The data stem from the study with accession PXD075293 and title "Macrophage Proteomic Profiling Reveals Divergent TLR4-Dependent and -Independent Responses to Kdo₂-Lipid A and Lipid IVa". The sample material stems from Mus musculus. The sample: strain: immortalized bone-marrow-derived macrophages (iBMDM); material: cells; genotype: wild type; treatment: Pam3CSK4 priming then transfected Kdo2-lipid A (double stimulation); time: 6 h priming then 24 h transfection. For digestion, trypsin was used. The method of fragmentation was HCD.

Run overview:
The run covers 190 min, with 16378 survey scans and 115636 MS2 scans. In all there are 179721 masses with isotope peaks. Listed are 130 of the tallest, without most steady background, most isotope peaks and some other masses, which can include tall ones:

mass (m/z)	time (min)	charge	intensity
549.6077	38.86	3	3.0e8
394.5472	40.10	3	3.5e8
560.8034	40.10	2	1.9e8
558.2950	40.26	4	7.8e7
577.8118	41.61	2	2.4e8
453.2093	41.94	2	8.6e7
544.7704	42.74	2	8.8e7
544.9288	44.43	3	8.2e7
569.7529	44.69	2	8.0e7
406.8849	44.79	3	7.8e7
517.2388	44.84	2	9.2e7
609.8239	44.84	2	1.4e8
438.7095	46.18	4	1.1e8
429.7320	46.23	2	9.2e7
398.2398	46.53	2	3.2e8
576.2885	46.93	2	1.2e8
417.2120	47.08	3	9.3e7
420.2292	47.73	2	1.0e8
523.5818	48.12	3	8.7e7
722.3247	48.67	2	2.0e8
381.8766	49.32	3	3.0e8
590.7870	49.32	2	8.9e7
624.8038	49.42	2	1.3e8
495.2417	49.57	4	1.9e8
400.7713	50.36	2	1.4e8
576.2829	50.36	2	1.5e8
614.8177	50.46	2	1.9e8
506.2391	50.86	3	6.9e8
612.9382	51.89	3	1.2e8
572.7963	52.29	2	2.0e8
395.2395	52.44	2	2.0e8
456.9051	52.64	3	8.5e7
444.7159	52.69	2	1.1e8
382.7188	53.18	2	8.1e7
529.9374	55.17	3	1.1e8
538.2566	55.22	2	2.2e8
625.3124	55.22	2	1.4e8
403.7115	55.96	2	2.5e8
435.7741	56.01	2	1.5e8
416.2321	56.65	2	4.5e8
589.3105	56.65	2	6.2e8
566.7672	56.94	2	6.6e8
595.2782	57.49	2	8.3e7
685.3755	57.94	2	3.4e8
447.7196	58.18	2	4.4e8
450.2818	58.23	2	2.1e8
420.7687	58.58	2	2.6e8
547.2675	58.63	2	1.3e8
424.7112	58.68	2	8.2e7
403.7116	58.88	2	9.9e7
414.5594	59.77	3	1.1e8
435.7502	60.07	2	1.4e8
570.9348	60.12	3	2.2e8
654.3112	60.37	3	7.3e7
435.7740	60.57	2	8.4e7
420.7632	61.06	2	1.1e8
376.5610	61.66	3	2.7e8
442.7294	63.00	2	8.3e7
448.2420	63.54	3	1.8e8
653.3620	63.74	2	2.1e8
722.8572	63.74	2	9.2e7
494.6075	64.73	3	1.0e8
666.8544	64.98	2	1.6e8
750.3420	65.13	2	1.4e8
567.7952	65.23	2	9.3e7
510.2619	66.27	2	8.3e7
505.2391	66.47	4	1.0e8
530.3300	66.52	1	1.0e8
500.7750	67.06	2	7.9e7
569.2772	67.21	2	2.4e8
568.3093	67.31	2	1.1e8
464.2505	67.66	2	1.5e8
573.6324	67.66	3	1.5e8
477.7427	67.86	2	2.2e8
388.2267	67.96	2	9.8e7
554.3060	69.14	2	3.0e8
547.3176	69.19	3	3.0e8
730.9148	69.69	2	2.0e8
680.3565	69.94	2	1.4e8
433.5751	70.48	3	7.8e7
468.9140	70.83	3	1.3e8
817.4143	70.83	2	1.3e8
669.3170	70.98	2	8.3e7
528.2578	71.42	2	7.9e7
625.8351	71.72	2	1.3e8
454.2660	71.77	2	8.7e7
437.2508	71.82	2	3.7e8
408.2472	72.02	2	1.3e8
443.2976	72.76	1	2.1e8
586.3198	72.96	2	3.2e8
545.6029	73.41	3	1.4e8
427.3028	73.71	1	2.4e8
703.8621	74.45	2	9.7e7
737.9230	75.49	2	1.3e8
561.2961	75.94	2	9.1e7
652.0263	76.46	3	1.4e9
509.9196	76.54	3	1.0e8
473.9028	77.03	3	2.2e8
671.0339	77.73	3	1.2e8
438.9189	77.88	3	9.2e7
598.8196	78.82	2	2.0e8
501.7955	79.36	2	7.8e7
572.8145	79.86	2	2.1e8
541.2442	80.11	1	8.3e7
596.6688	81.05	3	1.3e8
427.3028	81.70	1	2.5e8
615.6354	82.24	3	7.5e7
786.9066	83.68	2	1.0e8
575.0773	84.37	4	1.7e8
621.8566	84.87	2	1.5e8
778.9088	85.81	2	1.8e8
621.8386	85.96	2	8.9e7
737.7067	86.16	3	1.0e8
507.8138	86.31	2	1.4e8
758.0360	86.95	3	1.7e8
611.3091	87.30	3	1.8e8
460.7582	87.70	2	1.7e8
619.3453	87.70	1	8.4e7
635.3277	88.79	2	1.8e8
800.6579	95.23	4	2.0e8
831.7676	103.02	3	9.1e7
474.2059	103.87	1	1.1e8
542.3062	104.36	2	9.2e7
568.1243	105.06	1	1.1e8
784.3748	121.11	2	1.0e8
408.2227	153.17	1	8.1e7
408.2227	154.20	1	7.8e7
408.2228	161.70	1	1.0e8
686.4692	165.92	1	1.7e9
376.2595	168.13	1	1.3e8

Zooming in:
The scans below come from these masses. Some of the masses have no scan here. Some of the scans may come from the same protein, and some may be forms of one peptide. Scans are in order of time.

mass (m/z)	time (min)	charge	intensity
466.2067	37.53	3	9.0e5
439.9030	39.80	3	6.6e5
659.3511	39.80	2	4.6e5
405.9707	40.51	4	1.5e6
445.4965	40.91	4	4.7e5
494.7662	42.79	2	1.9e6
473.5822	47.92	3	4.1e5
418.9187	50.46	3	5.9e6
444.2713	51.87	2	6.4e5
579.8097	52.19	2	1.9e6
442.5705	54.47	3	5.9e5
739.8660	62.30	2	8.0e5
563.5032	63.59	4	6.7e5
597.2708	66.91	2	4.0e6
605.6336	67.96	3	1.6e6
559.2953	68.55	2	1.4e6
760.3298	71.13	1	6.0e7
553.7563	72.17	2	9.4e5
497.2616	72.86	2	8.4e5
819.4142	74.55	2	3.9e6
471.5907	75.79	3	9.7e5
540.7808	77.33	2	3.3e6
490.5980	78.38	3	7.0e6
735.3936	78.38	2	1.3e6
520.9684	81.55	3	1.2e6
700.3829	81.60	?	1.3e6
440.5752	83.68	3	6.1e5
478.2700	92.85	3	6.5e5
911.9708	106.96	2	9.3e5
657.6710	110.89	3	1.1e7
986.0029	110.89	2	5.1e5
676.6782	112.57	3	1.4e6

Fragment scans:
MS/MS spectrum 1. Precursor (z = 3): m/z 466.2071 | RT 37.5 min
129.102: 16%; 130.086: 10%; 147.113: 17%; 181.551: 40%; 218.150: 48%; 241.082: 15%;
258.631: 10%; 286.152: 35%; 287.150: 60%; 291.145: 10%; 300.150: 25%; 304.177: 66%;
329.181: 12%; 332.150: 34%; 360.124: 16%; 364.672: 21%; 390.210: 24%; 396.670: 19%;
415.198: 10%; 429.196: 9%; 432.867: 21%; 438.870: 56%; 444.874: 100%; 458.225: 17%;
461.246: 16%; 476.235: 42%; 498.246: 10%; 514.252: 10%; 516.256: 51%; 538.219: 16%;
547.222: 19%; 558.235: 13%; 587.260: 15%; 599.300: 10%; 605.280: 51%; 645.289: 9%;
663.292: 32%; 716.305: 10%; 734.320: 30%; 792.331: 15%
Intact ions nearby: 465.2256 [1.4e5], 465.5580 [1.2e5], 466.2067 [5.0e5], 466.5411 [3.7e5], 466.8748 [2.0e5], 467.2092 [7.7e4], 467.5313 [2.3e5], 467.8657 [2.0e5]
Match: FRPDM(ox)EEEEAK
ID confidence: 0.99
From: Proteasome subunit beta type-7 (Psmb7, P70195)
Peak identities:
147.113 y1
218.150 y2
476.235 y4
605.280 y5
734.320 y6
547.222 y9^2+
304.177 b2
516.256 b4
258.631 b4^2+
663.292 b5
332.150 b5^2+
792.331 b6
396.670 b6^2+
129.102 y1-H2O
130.086 y1-NH3
329.181 y3-H2O
458.225 y4-H2O
716.305 y6-H2O
538.219 y9-H2O^2+
287.150 b2-NH3
498.246 b4-H2O
444.874 parent-CH4SO^3+
360.124 int PDM(ox)

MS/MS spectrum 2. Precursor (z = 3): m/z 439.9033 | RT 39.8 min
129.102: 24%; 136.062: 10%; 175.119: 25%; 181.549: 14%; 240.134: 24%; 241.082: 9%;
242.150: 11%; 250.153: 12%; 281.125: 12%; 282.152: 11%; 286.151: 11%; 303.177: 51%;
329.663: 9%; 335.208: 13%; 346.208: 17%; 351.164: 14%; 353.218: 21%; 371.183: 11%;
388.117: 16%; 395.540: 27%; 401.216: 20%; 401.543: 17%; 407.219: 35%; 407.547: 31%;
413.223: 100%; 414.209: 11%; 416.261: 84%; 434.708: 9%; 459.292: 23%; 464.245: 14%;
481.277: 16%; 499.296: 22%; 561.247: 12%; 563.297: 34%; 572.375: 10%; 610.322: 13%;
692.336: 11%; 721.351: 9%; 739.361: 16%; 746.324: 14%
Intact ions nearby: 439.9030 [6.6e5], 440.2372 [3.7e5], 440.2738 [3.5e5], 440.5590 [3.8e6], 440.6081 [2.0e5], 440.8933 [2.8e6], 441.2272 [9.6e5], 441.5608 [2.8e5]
Match: RQEM(ox)ANILAQK
ID confidence: 0.90
From: Engulfment and cell motility protein 1 (Elmo1, Q8BPU7)
Peak identities:
346.208 y3
459.292 y4
572.375 y5
414.209 b3
561.247 b4
281.125 b4^2+
746.324 b6
129.102 y1-H2O

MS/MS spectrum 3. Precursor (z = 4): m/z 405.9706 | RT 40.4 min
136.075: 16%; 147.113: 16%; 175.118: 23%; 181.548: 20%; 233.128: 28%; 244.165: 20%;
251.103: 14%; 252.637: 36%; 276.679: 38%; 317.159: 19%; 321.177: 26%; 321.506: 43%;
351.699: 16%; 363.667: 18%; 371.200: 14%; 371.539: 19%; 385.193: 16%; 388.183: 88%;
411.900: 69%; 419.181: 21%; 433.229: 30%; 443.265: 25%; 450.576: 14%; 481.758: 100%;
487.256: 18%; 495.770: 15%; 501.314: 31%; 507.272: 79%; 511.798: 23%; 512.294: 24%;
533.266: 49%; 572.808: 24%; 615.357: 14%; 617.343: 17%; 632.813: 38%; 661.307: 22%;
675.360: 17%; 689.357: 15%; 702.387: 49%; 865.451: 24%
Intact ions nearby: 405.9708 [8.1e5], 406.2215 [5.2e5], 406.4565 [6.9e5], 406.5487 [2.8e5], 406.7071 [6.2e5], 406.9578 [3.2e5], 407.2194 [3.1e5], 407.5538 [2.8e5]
Match: SGKDPNHFRPAGLPK
ID confidence: 0.90
From: Serum amyloid A-3 protein (Saa3, P04918)
Peak identities:
147.113 y1
244.165 y2
443.265 y8^2+
511.798 y9^2+
617.343 y11^2+
411.900 y11^3+
388.183 b4
632.813 b12^2+
689.357 b13^2+

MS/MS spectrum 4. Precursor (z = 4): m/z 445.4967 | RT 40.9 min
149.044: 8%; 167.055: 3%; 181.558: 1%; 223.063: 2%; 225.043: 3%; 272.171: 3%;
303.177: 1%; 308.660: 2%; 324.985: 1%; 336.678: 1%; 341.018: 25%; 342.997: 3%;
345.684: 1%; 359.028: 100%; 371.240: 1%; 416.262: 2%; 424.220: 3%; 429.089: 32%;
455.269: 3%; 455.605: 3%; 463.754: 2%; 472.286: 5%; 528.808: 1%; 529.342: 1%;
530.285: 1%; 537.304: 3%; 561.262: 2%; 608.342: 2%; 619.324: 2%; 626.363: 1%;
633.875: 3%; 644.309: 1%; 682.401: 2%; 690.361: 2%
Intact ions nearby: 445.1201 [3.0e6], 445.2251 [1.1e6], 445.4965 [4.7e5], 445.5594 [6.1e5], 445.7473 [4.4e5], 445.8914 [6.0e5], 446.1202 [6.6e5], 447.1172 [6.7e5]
Match: EATNPPIIQEEKPK(cam)K
ID confidence: 0.10
Could also be: EATNPPIIQEEK(cam)PKK, 0.10; EATNPPIIQE(cam)EKPKK, 0.05; EATNPPIIQEE(cam)KPKK, 0.05; something unlisted, 0.70
These differ only in where the modification sits.
From: Protein disulfide-isomerase A3 (Pdia3, P27773), if the peptide is right
Peak identities (best match):
528.808 y8^2+
633.875 y10^2+
682.401 y11^2+
455.269 y11^3+
463.754 y7-NH3^2+
455.605 y11^3+ 13C

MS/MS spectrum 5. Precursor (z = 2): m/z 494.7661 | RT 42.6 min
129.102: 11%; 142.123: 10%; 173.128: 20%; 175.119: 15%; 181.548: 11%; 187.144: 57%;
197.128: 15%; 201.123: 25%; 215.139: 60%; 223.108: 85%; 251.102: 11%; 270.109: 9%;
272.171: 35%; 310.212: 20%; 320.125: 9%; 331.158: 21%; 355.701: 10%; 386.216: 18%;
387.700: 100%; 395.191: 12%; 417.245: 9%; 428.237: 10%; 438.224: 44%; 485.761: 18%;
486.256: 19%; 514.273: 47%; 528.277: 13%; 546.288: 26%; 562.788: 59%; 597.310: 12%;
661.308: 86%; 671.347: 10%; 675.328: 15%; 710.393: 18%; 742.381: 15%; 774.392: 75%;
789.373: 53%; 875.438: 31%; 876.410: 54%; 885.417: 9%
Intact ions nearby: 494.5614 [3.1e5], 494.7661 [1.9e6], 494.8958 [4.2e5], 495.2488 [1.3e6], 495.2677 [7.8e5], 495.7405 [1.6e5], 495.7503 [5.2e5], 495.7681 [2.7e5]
Match: ITIM(ox)QNPR
ID confidence: 0.99
From: Small ribosomal subunit protein uS13 (Rps18, P62270)
Peak identities:
175.119 y1
272.171 y2
386.216 y3
514.273 y4
661.308 y5
331.158 y5^2+
774.392 y6
387.700 y6^2+
875.438 y7
438.224 y7^2+
215.139 b2
597.310 y5-CH4SO
710.393 y6-CH4SO
355.701 y6-CH4SO^2+
197.128 b2-H2O
310.212 b3-H2O
187.144 a2
485.761 parent-H2O^2+
486.256 parent-NH3^2+

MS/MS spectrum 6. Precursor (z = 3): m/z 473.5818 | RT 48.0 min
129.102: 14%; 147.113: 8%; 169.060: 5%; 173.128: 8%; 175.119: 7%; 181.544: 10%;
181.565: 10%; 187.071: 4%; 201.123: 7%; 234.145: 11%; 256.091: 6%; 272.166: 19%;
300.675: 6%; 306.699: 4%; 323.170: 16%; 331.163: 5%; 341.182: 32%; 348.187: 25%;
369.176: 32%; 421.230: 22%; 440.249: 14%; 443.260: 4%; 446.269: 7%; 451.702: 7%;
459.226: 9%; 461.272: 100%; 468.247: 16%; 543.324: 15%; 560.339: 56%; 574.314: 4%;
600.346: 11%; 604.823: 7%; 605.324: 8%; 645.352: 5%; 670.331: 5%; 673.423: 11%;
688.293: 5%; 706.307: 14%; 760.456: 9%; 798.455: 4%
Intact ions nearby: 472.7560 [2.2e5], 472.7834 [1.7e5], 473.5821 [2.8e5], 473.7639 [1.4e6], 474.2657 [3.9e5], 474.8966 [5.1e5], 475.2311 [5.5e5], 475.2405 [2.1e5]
Match: KEM(ox)TEALGPGTIR
ID confidence: 0.90
From: Major vault protein (Mvp, Q9EQK5)
Peak identities:
175.119 y1
446.269 y4
543.324 y5
272.166 y5^2+
600.346 y6
300.675 y6^2+
706.307 b6
341.182 b3-CH4SO
688.293 b6-H2O

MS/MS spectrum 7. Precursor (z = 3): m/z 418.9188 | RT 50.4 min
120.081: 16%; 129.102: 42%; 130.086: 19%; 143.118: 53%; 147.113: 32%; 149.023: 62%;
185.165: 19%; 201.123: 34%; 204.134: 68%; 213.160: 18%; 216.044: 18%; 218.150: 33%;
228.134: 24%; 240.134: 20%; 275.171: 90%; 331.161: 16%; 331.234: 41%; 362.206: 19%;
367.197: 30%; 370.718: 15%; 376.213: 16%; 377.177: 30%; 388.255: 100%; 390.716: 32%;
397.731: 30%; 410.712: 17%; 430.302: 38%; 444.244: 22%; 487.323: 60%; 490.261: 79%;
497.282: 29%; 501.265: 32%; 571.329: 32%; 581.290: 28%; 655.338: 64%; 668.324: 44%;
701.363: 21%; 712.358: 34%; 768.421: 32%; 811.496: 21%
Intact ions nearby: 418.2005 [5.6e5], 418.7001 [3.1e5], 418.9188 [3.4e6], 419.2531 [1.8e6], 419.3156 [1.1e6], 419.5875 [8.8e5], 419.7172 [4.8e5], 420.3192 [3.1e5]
Match: no confident match

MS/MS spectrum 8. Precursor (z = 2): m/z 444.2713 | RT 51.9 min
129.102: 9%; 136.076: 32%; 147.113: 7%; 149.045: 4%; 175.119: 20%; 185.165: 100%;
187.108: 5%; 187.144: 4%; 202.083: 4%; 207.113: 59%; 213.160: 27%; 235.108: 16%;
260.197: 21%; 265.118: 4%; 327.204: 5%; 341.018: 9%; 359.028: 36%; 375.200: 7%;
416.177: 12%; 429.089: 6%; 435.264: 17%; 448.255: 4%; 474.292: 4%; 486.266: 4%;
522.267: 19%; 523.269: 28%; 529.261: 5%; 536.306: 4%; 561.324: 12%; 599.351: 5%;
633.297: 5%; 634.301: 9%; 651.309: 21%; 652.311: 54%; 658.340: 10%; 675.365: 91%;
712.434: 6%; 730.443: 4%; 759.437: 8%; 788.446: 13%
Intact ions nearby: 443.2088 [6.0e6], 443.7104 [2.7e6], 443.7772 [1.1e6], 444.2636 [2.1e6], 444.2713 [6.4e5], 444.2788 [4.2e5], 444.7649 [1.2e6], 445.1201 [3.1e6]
Match: KPTLPFGK
ID confidence: 0.55
Could also be: something unlisted, 0.45
From: Hematopoietic prostaglandin D synthase (Hpgds, Q9JHF7), if the peptide is right
Peak identities:
147.113 y1
448.255 y4
759.437 y7
327.204 b3
129.102 y1-H2O
187.108 y2-NH3
435.264 parent-H2O^2+

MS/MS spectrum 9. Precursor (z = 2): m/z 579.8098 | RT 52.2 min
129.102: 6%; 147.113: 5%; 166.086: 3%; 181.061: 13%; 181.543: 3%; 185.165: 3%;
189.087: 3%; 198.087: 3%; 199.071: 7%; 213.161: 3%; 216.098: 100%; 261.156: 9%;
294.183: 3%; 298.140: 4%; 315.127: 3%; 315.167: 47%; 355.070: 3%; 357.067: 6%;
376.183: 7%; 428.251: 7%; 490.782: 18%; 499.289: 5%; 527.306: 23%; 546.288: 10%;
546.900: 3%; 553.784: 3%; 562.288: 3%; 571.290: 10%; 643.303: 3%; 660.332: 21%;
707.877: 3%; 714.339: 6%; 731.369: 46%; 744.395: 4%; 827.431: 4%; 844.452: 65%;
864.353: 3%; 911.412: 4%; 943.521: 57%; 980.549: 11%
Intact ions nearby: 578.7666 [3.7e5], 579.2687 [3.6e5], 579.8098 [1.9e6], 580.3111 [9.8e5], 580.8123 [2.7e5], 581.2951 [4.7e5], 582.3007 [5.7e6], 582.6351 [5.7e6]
Match: SQVLANGLDNK
ID confidence: 0.99
From: Small ribosomal subunit protein uS13 (Rps18, P62270)
Peak identities:
147.113 y1
261.156 y2
376.183 y3
546.288 y5
660.332 y6
731.369 y7
844.452 y8
943.521 y9
216.098 b2
315.167 b3
428.251 b4
499.289 b5
129.102 y1-H2O
643.303 y6-NH3
714.339 y7-NH3
827.431 y8-NH3
198.087 b2-H2O
199.071 b2-NH3
298.140 b3-NH3
571.290 parent-NH3^2+
185.165 int VL-CO
213.161 int VL

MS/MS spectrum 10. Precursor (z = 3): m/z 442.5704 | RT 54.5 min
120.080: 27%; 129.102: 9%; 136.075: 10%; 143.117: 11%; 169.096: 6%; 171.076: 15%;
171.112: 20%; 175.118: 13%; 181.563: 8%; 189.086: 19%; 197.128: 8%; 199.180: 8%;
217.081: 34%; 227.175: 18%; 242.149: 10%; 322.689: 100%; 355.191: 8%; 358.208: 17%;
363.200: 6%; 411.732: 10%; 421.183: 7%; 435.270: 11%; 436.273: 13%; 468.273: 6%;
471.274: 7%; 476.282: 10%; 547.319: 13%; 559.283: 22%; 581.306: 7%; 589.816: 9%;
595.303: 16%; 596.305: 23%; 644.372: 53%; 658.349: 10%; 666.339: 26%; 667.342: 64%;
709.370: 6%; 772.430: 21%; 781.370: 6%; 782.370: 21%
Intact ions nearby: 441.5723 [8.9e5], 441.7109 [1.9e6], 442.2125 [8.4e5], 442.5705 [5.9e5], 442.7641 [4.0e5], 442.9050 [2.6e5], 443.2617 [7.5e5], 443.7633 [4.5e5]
Match: FNELLTHQAPR
ID confidence: 0.90
From: Hematopoietic prostaglandin D synthase (Hpgds, Q9JHF7)
Peak identities:
175.118 y1
709.370 y6
355.191 y6^2+
411.732 y7^2+
468.273 y8^2+
589.816 y10^2+
581.306 y10-NH3^2+
120.080 immonium F

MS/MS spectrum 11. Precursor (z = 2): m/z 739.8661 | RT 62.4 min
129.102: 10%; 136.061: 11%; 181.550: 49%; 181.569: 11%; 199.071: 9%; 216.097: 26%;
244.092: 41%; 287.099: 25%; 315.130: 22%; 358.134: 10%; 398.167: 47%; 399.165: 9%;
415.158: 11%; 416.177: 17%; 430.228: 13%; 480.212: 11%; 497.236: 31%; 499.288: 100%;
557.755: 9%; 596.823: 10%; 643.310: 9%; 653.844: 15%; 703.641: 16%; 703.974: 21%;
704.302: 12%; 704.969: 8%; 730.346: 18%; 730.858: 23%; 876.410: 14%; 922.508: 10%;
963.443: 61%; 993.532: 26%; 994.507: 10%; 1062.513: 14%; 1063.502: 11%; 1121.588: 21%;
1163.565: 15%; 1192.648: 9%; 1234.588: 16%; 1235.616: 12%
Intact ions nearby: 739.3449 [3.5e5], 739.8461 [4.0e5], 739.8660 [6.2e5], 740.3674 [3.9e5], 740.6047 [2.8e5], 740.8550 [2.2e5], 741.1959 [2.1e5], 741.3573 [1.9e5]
Match: D(cam)NAGAATEEFIKR
ID confidence: 0.45
Could also be: (cam)-DNAGAATEEFIKR, 0.40
These differ only in where the modification sits.
From: Fructose-bisphosphate aldolase C (Aldoc, P05063)
Peak identities (best match):
922.508 y7
993.532 y8
1121.588 y10
1192.648 y11
596.823 y11^2+
653.844 y12^2+
287.099 b2
358.134 b3
415.158 b4
730.858 parent-H2O^2+

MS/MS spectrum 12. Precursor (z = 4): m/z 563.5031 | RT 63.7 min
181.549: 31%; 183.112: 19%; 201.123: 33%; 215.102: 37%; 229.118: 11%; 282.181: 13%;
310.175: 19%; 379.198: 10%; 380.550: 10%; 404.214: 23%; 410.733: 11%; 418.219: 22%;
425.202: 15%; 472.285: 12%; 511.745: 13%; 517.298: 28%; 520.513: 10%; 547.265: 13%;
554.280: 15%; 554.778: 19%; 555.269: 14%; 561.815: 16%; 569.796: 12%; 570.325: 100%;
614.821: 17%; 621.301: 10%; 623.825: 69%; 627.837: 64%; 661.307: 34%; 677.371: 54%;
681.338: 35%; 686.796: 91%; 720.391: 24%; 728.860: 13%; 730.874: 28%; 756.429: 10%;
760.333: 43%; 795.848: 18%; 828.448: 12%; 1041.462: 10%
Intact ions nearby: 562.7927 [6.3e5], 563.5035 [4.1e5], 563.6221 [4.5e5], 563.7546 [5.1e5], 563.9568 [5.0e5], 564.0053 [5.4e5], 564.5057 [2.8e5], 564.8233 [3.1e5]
Match: FTGHGAEDSRADQFANEWGR
ID confidence: 0.90
From: Serum amyloid A-3 protein (Saa3, P04918)
Peak identities:
418.219 y3
547.265 y4
661.307 y5
686.796 b13^2+
760.333 b14^2+
795.848 b15^2+

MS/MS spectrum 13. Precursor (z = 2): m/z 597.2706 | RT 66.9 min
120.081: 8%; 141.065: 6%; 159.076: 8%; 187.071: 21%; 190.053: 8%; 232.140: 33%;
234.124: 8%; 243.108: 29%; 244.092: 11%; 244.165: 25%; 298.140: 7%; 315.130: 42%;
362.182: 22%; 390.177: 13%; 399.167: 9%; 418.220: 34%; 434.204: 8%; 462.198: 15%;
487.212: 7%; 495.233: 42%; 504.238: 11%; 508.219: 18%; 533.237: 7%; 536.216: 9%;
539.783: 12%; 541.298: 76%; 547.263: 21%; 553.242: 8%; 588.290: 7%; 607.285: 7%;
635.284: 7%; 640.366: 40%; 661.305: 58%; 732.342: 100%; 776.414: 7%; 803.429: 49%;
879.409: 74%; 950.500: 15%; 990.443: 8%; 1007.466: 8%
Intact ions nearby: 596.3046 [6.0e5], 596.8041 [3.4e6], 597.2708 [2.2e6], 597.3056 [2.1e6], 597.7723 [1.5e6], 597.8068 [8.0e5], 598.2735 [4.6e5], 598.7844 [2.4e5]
Relative to scan 12, this peptide measures about 1057.46 Da lighter. The peaks in common include that scan's y3, y4 and y5.
Match: ADQFANEWGR
ID confidence: 0.99
From: Serum amyloid A-3 protein (Saa3, P04918)
Peak identities:
232.140 y2
418.220 y3
547.263 y4
661.305 y5
732.342 y6
879.409 y7
1007.466 y8
504.238 y8^2+
187.071 b2
315.130 b3
462.198 b4
533.237 b5
990.443 y8-NH3
495.233 y8-H2O^2+
553.242 y9-NH3^2+
159.076 a2
434.204 a4
244.092 int DQ
120.081 immonium F
Further peaks fit a co-eluting peptide: AGNFYVPAEPK (2+, m/z 596.80): b3 243.108, y2 244.165, b4 390.177, y5 541.298, y6 640.366, y7 803.429, y8 950.500

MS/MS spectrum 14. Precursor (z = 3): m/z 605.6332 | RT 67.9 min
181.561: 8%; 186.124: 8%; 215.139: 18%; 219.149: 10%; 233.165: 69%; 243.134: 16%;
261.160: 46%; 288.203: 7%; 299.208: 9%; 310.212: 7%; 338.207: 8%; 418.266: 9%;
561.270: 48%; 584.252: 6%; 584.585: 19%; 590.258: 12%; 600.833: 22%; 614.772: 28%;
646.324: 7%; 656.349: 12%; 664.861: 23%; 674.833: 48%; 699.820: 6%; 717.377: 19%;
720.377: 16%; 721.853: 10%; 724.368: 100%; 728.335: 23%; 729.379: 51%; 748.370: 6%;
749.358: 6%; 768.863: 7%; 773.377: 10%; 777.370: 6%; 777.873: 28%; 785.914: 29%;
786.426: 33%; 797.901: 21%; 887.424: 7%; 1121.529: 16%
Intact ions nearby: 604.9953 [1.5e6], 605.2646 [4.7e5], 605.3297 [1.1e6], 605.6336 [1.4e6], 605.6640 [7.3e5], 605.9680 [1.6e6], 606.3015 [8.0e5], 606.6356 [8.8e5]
Match: IFVGGIP(ox)HNC(cam)GETELR
ID confidence: 0.20
Could also be: IFVGGIPH(ox)NC(cam)GETELR, 0.20; something unlisted, 0.60
These differ only in where the modification sits.
From: DAZ-associated protein 1 (Dazap1, Q9JII5), if the peptide is right
Peak identities (best match):
288.203 y2
614.772 y10^2+
728.335 y13^2+
777.873 y14^2+
261.160 b2
768.863 y14-H2O^2+
233.165 a2

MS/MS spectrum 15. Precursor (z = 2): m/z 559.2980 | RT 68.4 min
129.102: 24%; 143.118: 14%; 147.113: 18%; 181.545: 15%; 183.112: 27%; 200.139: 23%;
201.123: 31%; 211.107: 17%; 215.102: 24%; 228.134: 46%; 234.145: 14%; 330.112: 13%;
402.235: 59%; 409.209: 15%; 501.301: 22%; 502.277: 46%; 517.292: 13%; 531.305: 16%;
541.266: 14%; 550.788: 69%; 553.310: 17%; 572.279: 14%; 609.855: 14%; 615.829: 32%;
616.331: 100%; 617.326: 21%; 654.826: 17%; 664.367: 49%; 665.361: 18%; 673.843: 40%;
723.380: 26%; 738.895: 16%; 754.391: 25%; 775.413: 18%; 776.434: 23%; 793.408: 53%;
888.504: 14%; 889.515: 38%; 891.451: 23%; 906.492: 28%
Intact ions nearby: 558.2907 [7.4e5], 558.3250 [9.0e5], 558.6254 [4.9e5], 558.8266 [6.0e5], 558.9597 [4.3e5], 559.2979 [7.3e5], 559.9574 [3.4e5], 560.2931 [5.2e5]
Match: (cam)-GPLEYVPSAK
ID confidence: 0.90
From: Major vault protein (Mvp, Q9EQK5)
Peak identities:
147.113 y1
402.235 y4
501.301 y5
664.367 y6
793.408 y7
906.492 y8
502.277 y9^2+
129.102 y1-H2O
200.139 y2-H2O
201.123 y2-NH3
550.788 parent-NH3^2+

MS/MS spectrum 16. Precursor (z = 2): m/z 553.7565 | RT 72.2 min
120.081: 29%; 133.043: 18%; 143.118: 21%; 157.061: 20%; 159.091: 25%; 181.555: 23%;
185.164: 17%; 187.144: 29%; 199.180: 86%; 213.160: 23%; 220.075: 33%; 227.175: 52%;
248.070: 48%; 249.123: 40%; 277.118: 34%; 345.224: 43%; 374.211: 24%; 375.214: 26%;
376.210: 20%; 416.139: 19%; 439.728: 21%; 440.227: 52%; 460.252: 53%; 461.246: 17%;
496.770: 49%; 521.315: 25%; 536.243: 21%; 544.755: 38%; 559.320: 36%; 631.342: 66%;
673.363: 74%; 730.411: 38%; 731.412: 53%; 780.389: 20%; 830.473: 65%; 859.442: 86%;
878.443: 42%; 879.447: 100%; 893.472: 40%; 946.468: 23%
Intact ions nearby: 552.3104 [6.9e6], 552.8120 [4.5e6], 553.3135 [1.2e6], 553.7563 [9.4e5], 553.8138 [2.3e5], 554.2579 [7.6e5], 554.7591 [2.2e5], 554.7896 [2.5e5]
Match: C(cam)SWNVDGLR
ID confidence: 0.99
From: DNA repair nuclease/redox regulator APEX1 (Apex1, P28352)
Peak identities:
345.224 y3
460.252 y4
559.320 y5
673.363 y6
859.442 y7
946.468 y8
248.070 b2
416.139 b3-H2O
133.043 a1
220.075 a2
544.755 parent-H2O^2+
159.091 immonium W

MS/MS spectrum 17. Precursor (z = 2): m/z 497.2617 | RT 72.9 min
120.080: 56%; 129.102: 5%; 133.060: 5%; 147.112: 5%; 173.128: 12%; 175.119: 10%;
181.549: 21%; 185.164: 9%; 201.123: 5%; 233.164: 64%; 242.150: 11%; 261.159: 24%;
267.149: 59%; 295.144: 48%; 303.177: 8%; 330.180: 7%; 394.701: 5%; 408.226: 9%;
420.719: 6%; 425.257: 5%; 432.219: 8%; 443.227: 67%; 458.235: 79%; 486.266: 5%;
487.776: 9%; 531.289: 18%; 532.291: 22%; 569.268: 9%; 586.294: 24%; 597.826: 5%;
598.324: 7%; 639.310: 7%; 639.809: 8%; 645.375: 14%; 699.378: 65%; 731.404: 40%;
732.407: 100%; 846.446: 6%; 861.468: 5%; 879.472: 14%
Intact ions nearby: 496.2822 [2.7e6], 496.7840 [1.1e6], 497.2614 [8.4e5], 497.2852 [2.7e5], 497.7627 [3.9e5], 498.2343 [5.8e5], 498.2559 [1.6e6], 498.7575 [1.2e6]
Match: FFLQPGER
ID confidence: 0.99
From: Major vault protein (Mvp, Q9EQK5)
Peak identities:
175.119 y1
458.235 y4
586.294 y5
699.378 y6
846.446 y7
295.144 b2
408.226 b3
569.268 y5-NH3
267.149 a2
233.164 int FL-CO
242.150 int LQ
261.159 int FL
120.080 immonium F

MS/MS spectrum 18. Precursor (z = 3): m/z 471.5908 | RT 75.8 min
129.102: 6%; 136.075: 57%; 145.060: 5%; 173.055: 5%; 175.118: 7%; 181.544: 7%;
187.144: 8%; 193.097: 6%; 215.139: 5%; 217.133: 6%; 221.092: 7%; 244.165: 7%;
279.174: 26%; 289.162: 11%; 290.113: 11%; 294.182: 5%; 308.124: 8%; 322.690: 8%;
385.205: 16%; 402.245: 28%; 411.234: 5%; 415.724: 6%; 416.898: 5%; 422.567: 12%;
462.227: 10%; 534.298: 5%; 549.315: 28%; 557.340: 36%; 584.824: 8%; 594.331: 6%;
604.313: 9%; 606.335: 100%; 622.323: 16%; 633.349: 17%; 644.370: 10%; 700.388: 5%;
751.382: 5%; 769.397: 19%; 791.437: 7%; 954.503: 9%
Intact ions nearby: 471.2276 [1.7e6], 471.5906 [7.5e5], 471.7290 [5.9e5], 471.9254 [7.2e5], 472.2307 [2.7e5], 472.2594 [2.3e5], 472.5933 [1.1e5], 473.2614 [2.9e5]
Match: FPTIYFSPANKK
ID confidence: 0.99
From: Protein disulfide-isomerase A3 (Pdia3, P27773)
Peak identities:
557.340 y5
279.174 y5^2+
644.370 y6
322.690 y6^2+
791.437 y7
954.503 y8
534.298 y9^2+
584.824 y10^2+
633.349 y11^2+
422.567 y11^3+
622.323 b5
769.397 b6
129.102 y1-H2O
604.313 b5-H2O
751.382 b6-H2O
217.133 a2
594.331 a5
187.144 int TI-CO
215.139 int TI
411.234 int PANK
136.075 immonium Y

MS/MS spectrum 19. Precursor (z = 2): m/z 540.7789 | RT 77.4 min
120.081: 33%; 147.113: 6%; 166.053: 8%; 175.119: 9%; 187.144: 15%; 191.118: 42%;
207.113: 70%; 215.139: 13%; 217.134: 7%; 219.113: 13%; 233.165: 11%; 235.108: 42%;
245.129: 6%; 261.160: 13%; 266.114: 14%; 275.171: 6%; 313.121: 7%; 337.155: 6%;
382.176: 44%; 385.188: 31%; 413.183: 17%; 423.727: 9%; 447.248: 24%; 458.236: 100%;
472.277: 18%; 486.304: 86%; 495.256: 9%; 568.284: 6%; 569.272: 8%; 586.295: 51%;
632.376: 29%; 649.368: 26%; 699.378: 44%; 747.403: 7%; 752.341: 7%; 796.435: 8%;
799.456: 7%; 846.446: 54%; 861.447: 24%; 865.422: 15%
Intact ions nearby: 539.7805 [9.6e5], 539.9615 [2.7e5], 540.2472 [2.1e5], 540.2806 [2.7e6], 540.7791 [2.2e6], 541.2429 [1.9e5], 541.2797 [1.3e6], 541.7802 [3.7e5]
Relative to scan 17, this peptide measures about 87.03 Da heavier. Shared peaks include that scan's y1, y4, y5, y6 and y7. Moved by the same mass: scan 17's b2 to 382.176 (b3 here), b3 to 495.256 (b4 here).
Match: SFFLQPGER
ID confidence: 0.98
From: Major vault protein (Mvp, Q9EQK5)
Peak identities:
175.119 y1
458.236 y4
586.295 y5
699.378 y6
846.446 y7
423.727 y7^2+
235.108 b2
382.176 b3
495.256 b4
568.284 y5-H2O
569.272 y5-NH3
207.113 a2
233.165 int FL-CO
261.160 int FL
120.081 immonium F

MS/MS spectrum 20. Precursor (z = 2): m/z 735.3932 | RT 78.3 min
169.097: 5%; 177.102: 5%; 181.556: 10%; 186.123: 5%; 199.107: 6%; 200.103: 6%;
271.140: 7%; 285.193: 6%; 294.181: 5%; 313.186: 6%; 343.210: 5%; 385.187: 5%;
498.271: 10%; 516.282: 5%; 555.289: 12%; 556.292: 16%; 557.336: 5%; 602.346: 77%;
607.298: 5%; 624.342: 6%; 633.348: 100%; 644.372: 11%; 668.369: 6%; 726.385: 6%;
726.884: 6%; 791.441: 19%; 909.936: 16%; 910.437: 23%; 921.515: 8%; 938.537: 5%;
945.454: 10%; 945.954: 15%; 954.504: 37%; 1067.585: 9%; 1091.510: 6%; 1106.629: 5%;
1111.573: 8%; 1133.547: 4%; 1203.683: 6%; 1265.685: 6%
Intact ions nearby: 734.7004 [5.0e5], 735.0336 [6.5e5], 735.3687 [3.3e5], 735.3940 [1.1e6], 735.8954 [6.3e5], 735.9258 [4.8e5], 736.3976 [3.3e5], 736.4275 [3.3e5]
Relative to scan 18, the neutral mass is about 57.02 Da heavier. The peaks in common include that scan's y5, y6, y7, y8 and y11^2+.
Match: GFPTIYFSPANKK
ID confidence: 0.99
From: Protein disulfide-isomerase A3 (Pdia3, P27773)
Peak identities:
557.336 y5
644.372 y6
791.441 y7
954.504 y8
1067.585 y9
1265.685 y11
633.348 y11^2+
516.282 b5
624.342 y11-H2O^2+
385.187 b4-H2O
498.271 b5-H2O
177.102 a2
726.385 parent-H2O^2+
726.884 parent-NH3^2+
169.097 int PA
199.107 int PT

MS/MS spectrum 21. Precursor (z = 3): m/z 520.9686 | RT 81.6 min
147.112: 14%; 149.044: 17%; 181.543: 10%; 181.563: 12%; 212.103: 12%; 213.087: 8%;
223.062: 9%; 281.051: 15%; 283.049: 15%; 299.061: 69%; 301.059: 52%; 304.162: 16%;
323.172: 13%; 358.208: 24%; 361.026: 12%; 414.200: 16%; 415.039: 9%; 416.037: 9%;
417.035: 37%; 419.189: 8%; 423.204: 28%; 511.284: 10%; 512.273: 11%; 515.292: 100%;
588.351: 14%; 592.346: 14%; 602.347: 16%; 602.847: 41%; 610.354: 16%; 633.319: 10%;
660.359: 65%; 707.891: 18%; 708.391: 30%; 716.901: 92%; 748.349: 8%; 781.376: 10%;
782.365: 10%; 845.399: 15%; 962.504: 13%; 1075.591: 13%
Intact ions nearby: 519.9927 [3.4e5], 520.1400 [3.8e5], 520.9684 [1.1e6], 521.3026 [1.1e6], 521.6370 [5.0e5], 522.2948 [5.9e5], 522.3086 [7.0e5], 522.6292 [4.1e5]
Match: KLDFLRPFSVPNK
ID confidence: 0.80
Could also be: something unlisted, 0.20
From: Proteasome subunit beta type-7 (Psmb7, P70195), if the peptide is right
Peak identities:
147.112 y1
358.208 y3
602.847 y10^2+
660.359 y11^2+
716.901 y12^2+
602.347 b10^2+
707.891 b12^2+
708.391 y12-NH3^2+
515.292 parent-NH3^3+
212.103 int PN

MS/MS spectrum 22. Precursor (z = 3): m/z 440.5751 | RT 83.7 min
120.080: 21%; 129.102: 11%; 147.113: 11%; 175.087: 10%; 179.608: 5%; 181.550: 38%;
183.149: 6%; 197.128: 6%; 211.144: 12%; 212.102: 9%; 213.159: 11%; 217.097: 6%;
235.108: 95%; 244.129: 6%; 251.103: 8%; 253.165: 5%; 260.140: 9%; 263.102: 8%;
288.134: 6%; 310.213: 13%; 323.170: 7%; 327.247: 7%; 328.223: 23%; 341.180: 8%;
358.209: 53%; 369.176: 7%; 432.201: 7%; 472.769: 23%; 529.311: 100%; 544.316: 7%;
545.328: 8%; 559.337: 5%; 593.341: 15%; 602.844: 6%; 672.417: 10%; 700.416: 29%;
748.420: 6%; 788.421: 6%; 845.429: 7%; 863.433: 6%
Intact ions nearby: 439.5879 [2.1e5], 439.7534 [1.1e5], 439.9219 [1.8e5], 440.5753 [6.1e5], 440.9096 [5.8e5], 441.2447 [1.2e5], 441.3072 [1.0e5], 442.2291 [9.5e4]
Match: DFLRPFSVPNK
ID confidence: 0.99
From: Proteasome subunit beta type-7 (Psmb7, P70195)
Peak identities:
147.113 y1
358.209 y3
179.608 y3^2+
472.769 y8^2+
529.311 y9^2+
602.844 y10^2+
263.102 b2
863.433 b7
129.102 y1-H2O
244.129 y2-NH3
341.180 y3-NH3
845.429 b7-H2O
235.108 a2
197.128 int VP
212.102 int PN
120.080 immonium F

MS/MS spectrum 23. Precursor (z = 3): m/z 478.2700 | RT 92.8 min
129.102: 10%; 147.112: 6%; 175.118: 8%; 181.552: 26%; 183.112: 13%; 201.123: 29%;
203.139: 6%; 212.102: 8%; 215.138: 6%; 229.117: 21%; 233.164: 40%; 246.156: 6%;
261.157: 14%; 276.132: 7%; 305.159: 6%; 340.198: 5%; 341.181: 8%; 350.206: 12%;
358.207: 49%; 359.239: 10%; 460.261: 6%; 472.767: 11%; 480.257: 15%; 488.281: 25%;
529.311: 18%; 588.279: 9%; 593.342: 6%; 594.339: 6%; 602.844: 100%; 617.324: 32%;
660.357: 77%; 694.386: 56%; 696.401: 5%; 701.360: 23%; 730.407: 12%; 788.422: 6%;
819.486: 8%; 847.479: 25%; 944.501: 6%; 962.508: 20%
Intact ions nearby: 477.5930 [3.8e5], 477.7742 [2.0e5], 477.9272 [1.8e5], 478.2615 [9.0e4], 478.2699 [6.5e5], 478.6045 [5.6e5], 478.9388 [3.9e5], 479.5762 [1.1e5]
Relative to scan 22, this peptide measures about 113.08 Da heavier. Recurring here: that scan's y1, y3, y8^2+, y9^2+ and y10^2+.
Match: LDFLRPFSVPNK
ID confidence: 0.99
From: Proteasome subunit beta type-7 (Psmb7, P70195)
Peak identities:
147.112 y1
261.157 y2
358.207 y3
788.422 y7
472.767 y8^2+
529.311 y9^2+
602.844 y10^2+
660.357 y11^2+
229.117 b2
129.102 y1-H2O
340.198 y3-H2O
341.181 y3-NH3
480.257 b8-NH3^2+
201.123 a2
212.102 int PN

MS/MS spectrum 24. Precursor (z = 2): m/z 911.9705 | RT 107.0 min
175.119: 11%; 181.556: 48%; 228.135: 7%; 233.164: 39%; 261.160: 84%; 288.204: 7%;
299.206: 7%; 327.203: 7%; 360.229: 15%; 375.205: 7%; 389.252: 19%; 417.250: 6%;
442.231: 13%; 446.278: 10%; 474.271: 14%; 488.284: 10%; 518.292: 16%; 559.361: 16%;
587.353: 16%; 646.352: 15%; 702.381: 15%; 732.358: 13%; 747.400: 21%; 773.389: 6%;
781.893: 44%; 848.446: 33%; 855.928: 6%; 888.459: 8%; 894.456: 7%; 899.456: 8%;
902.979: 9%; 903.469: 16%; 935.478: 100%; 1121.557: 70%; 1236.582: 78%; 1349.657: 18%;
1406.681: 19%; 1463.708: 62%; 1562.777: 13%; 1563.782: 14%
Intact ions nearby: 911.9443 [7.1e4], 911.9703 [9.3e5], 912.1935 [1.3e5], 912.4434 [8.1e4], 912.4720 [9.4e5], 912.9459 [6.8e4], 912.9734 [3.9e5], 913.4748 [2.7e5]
Match: LFVGGLDWSTTQETLR
ID confidence: 0.99
From: DAZ-associated protein 1 (Dazap1, Q9JII5)
Peak identities:
175.119 y1
288.204 y2
389.252 y3
518.292 y4
646.352 y5
747.400 y6
848.446 y7
935.478 y8
1121.557 y9
1236.582 y10
1349.657 y11
1406.681 y12
1463.708 y13
732.358 y13^2+
1562.777 y14
781.893 y14^2+
261.160 b2
360.229 b3
417.250 b4
474.271 b5
587.353 b6
702.381 b7
888.459 b8
773.389 y14-NH3^2+
233.164 a2
446.278 a5
559.361 a6
228.135 int GGL
327.203 int VGGL
1563.782 y14 13C

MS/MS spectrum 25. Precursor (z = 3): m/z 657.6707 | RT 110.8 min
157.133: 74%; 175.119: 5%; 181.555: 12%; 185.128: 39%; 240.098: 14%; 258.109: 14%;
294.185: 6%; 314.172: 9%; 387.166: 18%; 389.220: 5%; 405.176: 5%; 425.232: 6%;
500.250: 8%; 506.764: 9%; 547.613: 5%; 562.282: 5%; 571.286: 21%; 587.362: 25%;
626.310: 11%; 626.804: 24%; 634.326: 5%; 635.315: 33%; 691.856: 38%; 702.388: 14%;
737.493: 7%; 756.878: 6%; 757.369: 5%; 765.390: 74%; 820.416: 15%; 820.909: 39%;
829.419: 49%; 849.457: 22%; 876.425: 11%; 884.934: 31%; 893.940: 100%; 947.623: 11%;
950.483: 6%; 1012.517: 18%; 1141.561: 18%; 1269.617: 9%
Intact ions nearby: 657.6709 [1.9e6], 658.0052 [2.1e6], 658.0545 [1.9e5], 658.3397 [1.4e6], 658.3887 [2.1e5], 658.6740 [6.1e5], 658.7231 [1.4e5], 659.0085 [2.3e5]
Match: ALEQFLQEYFDGNLKR
ID confidence: 0.99
From: Protein disulfide-isomerase A3 (Pdia3, P27773)
Peak identities:
175.119 y1
587.362 y5
294.185 y5^2+
849.457 y7
425.232 y7^2+
1012.517 y8
506.764 y8^2+
1141.561 y9
571.286 y9^2+
635.315 y10^2+
691.856 y11^2+
765.390 y12^2+
829.419 y13^2+
893.940 y14^2+
950.483 y15^2+
185.128 b2
314.172 b3
702.388 b6
1269.617 b10
562.282 y9-H2O^2+
626.310 y10-H2O^2+
626.804 y10-NH3^2+
756.878 y12-NH3^2+
820.416 y13-H2O^2+
820.909 y13-NH3^2+
884.934 y14-H2O^2+
157.133 a2
240.098 int EQ-H2O
258.109 int EQ
387.166 int EQF-H2O
389.220 int QFL
405.176 int EQF

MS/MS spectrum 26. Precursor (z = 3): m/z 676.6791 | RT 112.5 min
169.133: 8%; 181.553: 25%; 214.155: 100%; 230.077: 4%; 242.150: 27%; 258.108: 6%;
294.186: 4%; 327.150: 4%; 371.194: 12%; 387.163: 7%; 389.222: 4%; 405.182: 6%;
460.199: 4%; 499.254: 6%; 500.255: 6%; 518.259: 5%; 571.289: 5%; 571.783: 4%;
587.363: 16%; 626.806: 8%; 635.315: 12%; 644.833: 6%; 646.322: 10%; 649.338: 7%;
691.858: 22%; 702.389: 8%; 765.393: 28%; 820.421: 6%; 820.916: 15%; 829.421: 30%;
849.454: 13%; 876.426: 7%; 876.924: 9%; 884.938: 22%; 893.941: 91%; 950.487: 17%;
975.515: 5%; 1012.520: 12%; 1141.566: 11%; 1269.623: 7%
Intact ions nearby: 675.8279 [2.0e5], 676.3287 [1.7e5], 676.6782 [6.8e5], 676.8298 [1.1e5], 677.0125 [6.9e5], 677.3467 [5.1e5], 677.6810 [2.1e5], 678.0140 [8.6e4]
Relative to scan 25, this peptide measures about 57.03 Da heavier. The peaks in common include scan 25's y9, y9^2+, y10^2+, y11^2+, y12^2+, y13^2+, y14^2+ and y15^2+. Moved by the same mass: scan 25's b2 to 242.150, b3 to 371.194.
Match: (cam)-ALEQFLQEYFDGNLKR
ID confidence: 0.80
Could also be: something unlisted, 0.20
From: Protein disulfide-isomerase A3 (Pdia3, P27773), if the peptide is right
Peak identities:
587.363 y5
294.186 y5^2+
702.389 y6
849.454 y7
1012.520 y8
1141.566 y9
571.289 y9^2+
1269.623 y10
635.315 y10^2+
691.858 y11^2+
765.393 y12^2+
829.421 y13^2+
893.941 y14^2+
950.487 y15^2+
242.150 b2
371.194 b3
499.254 b4
646.322 b5
626.806 y10-NH3^2+
820.421 y13-H2O^2+
820.916 y13-NH3^2+
884.938 y14-H2O^2+
214.155 a2
258.108 int EQ
389.222 int QFL
518.259 int LEQF

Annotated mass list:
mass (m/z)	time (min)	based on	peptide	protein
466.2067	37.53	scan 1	FRPDM(ox)EEEEAK	Psmb7
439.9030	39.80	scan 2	RQEM(ox)ANILAQK	Elmo1
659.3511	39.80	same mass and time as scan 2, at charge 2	RQEM(ox)ANILAQK	Elmo1
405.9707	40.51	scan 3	SGKDPNHFRPAGLPK	Saa3
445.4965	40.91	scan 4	EATNPPIIQEEKPK(cam)K (only a guess)	Pdia3, if the peptide is right
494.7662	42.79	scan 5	ITIM(ox)QNPR	Rps18
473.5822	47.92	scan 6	KEM(ox)TEALGPGTIR	Mvp
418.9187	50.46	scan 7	no label	-
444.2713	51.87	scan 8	KPTLPFGK (uncertain)	Hpgds, if the peptide is right
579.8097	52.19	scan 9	SQVLANGLDNK	Rps18
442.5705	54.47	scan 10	FNELLTHQAPR	Hpgds
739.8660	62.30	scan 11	D(cam)NAGAATEEFIKR (site uncertain)	Aldoc
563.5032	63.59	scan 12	FTGHGAEDSRADQFANEWGR	Saa3
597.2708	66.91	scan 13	ADQFANEWGR	Saa3
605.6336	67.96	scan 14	IFVGGIP(ox)HNC(cam)GETELR (only a guess)	Dazap1, if the peptide is right
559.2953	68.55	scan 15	(cam)-GPLEYVPSAK	Mvp
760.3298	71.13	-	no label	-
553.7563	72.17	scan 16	C(cam)SWNVDGLR	Apex1
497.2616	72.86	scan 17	FFLQPGER	Mvp
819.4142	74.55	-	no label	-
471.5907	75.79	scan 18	FPTIYFSPANKK	Pdia3
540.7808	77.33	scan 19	SFFLQPGER	Mvp
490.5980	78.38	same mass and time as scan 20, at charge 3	GFPTIYFSPANKK	Pdia3
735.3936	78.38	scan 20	GFPTIYFSPANKK	Pdia3
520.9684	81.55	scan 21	KLDFLRPFSVPNK (uncertain)	Psmb7, if the peptide is right
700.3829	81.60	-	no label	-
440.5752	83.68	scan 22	DFLRPFSVPNK	Psmb7
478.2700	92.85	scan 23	LDFLRPFSVPNK	Psmb7
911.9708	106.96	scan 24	LFVGGLDWSTTQETLR	Dazap1
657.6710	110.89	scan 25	ALEQFLQEYFDGNLKR	Pdia3
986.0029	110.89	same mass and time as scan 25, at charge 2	ALEQFLQEYFDGNLKR	Pdia3
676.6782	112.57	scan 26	(cam)-ALEQFLQEYFDGNLKR (uncertain)	Pdia3, if the peptide is right

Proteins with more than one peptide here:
- Scans 1, 22 and 23: 3 peptides of Proteasome subunit beta type-7 (Psmb7, P70195). These scans cover residues 185-195 and 226-237 of its 277 residues. Scan 21 may belong here too.
- Scans 3, 12 and 13: 3 peptides of Serum amyloid A-3 protein (Saa3, P04918). These scans cover residues 86-120 of its 122 residues.
- Scans 5 and 9: 2 peptides of Small ribosomal subunit protein uS13 (Rps18, P62270). These scans cover residues 68-75 and 96-106 of its 152 residues.
- Scans 6, 15, 17 and 19: 4 peptides of Major vault protein (Mvp, Q9EQK5). These scans cover residues 307-315, 361-370 and 796-808 of its 861 residues.
- Scans 18, 20 and 25: 3 peptides of Protein disulfide-isomerase A3 (Pdia3, P27773). These scans cover residues 348-363 and 449-461 of its 505 residues. Scans 4 and 26 may belong here too.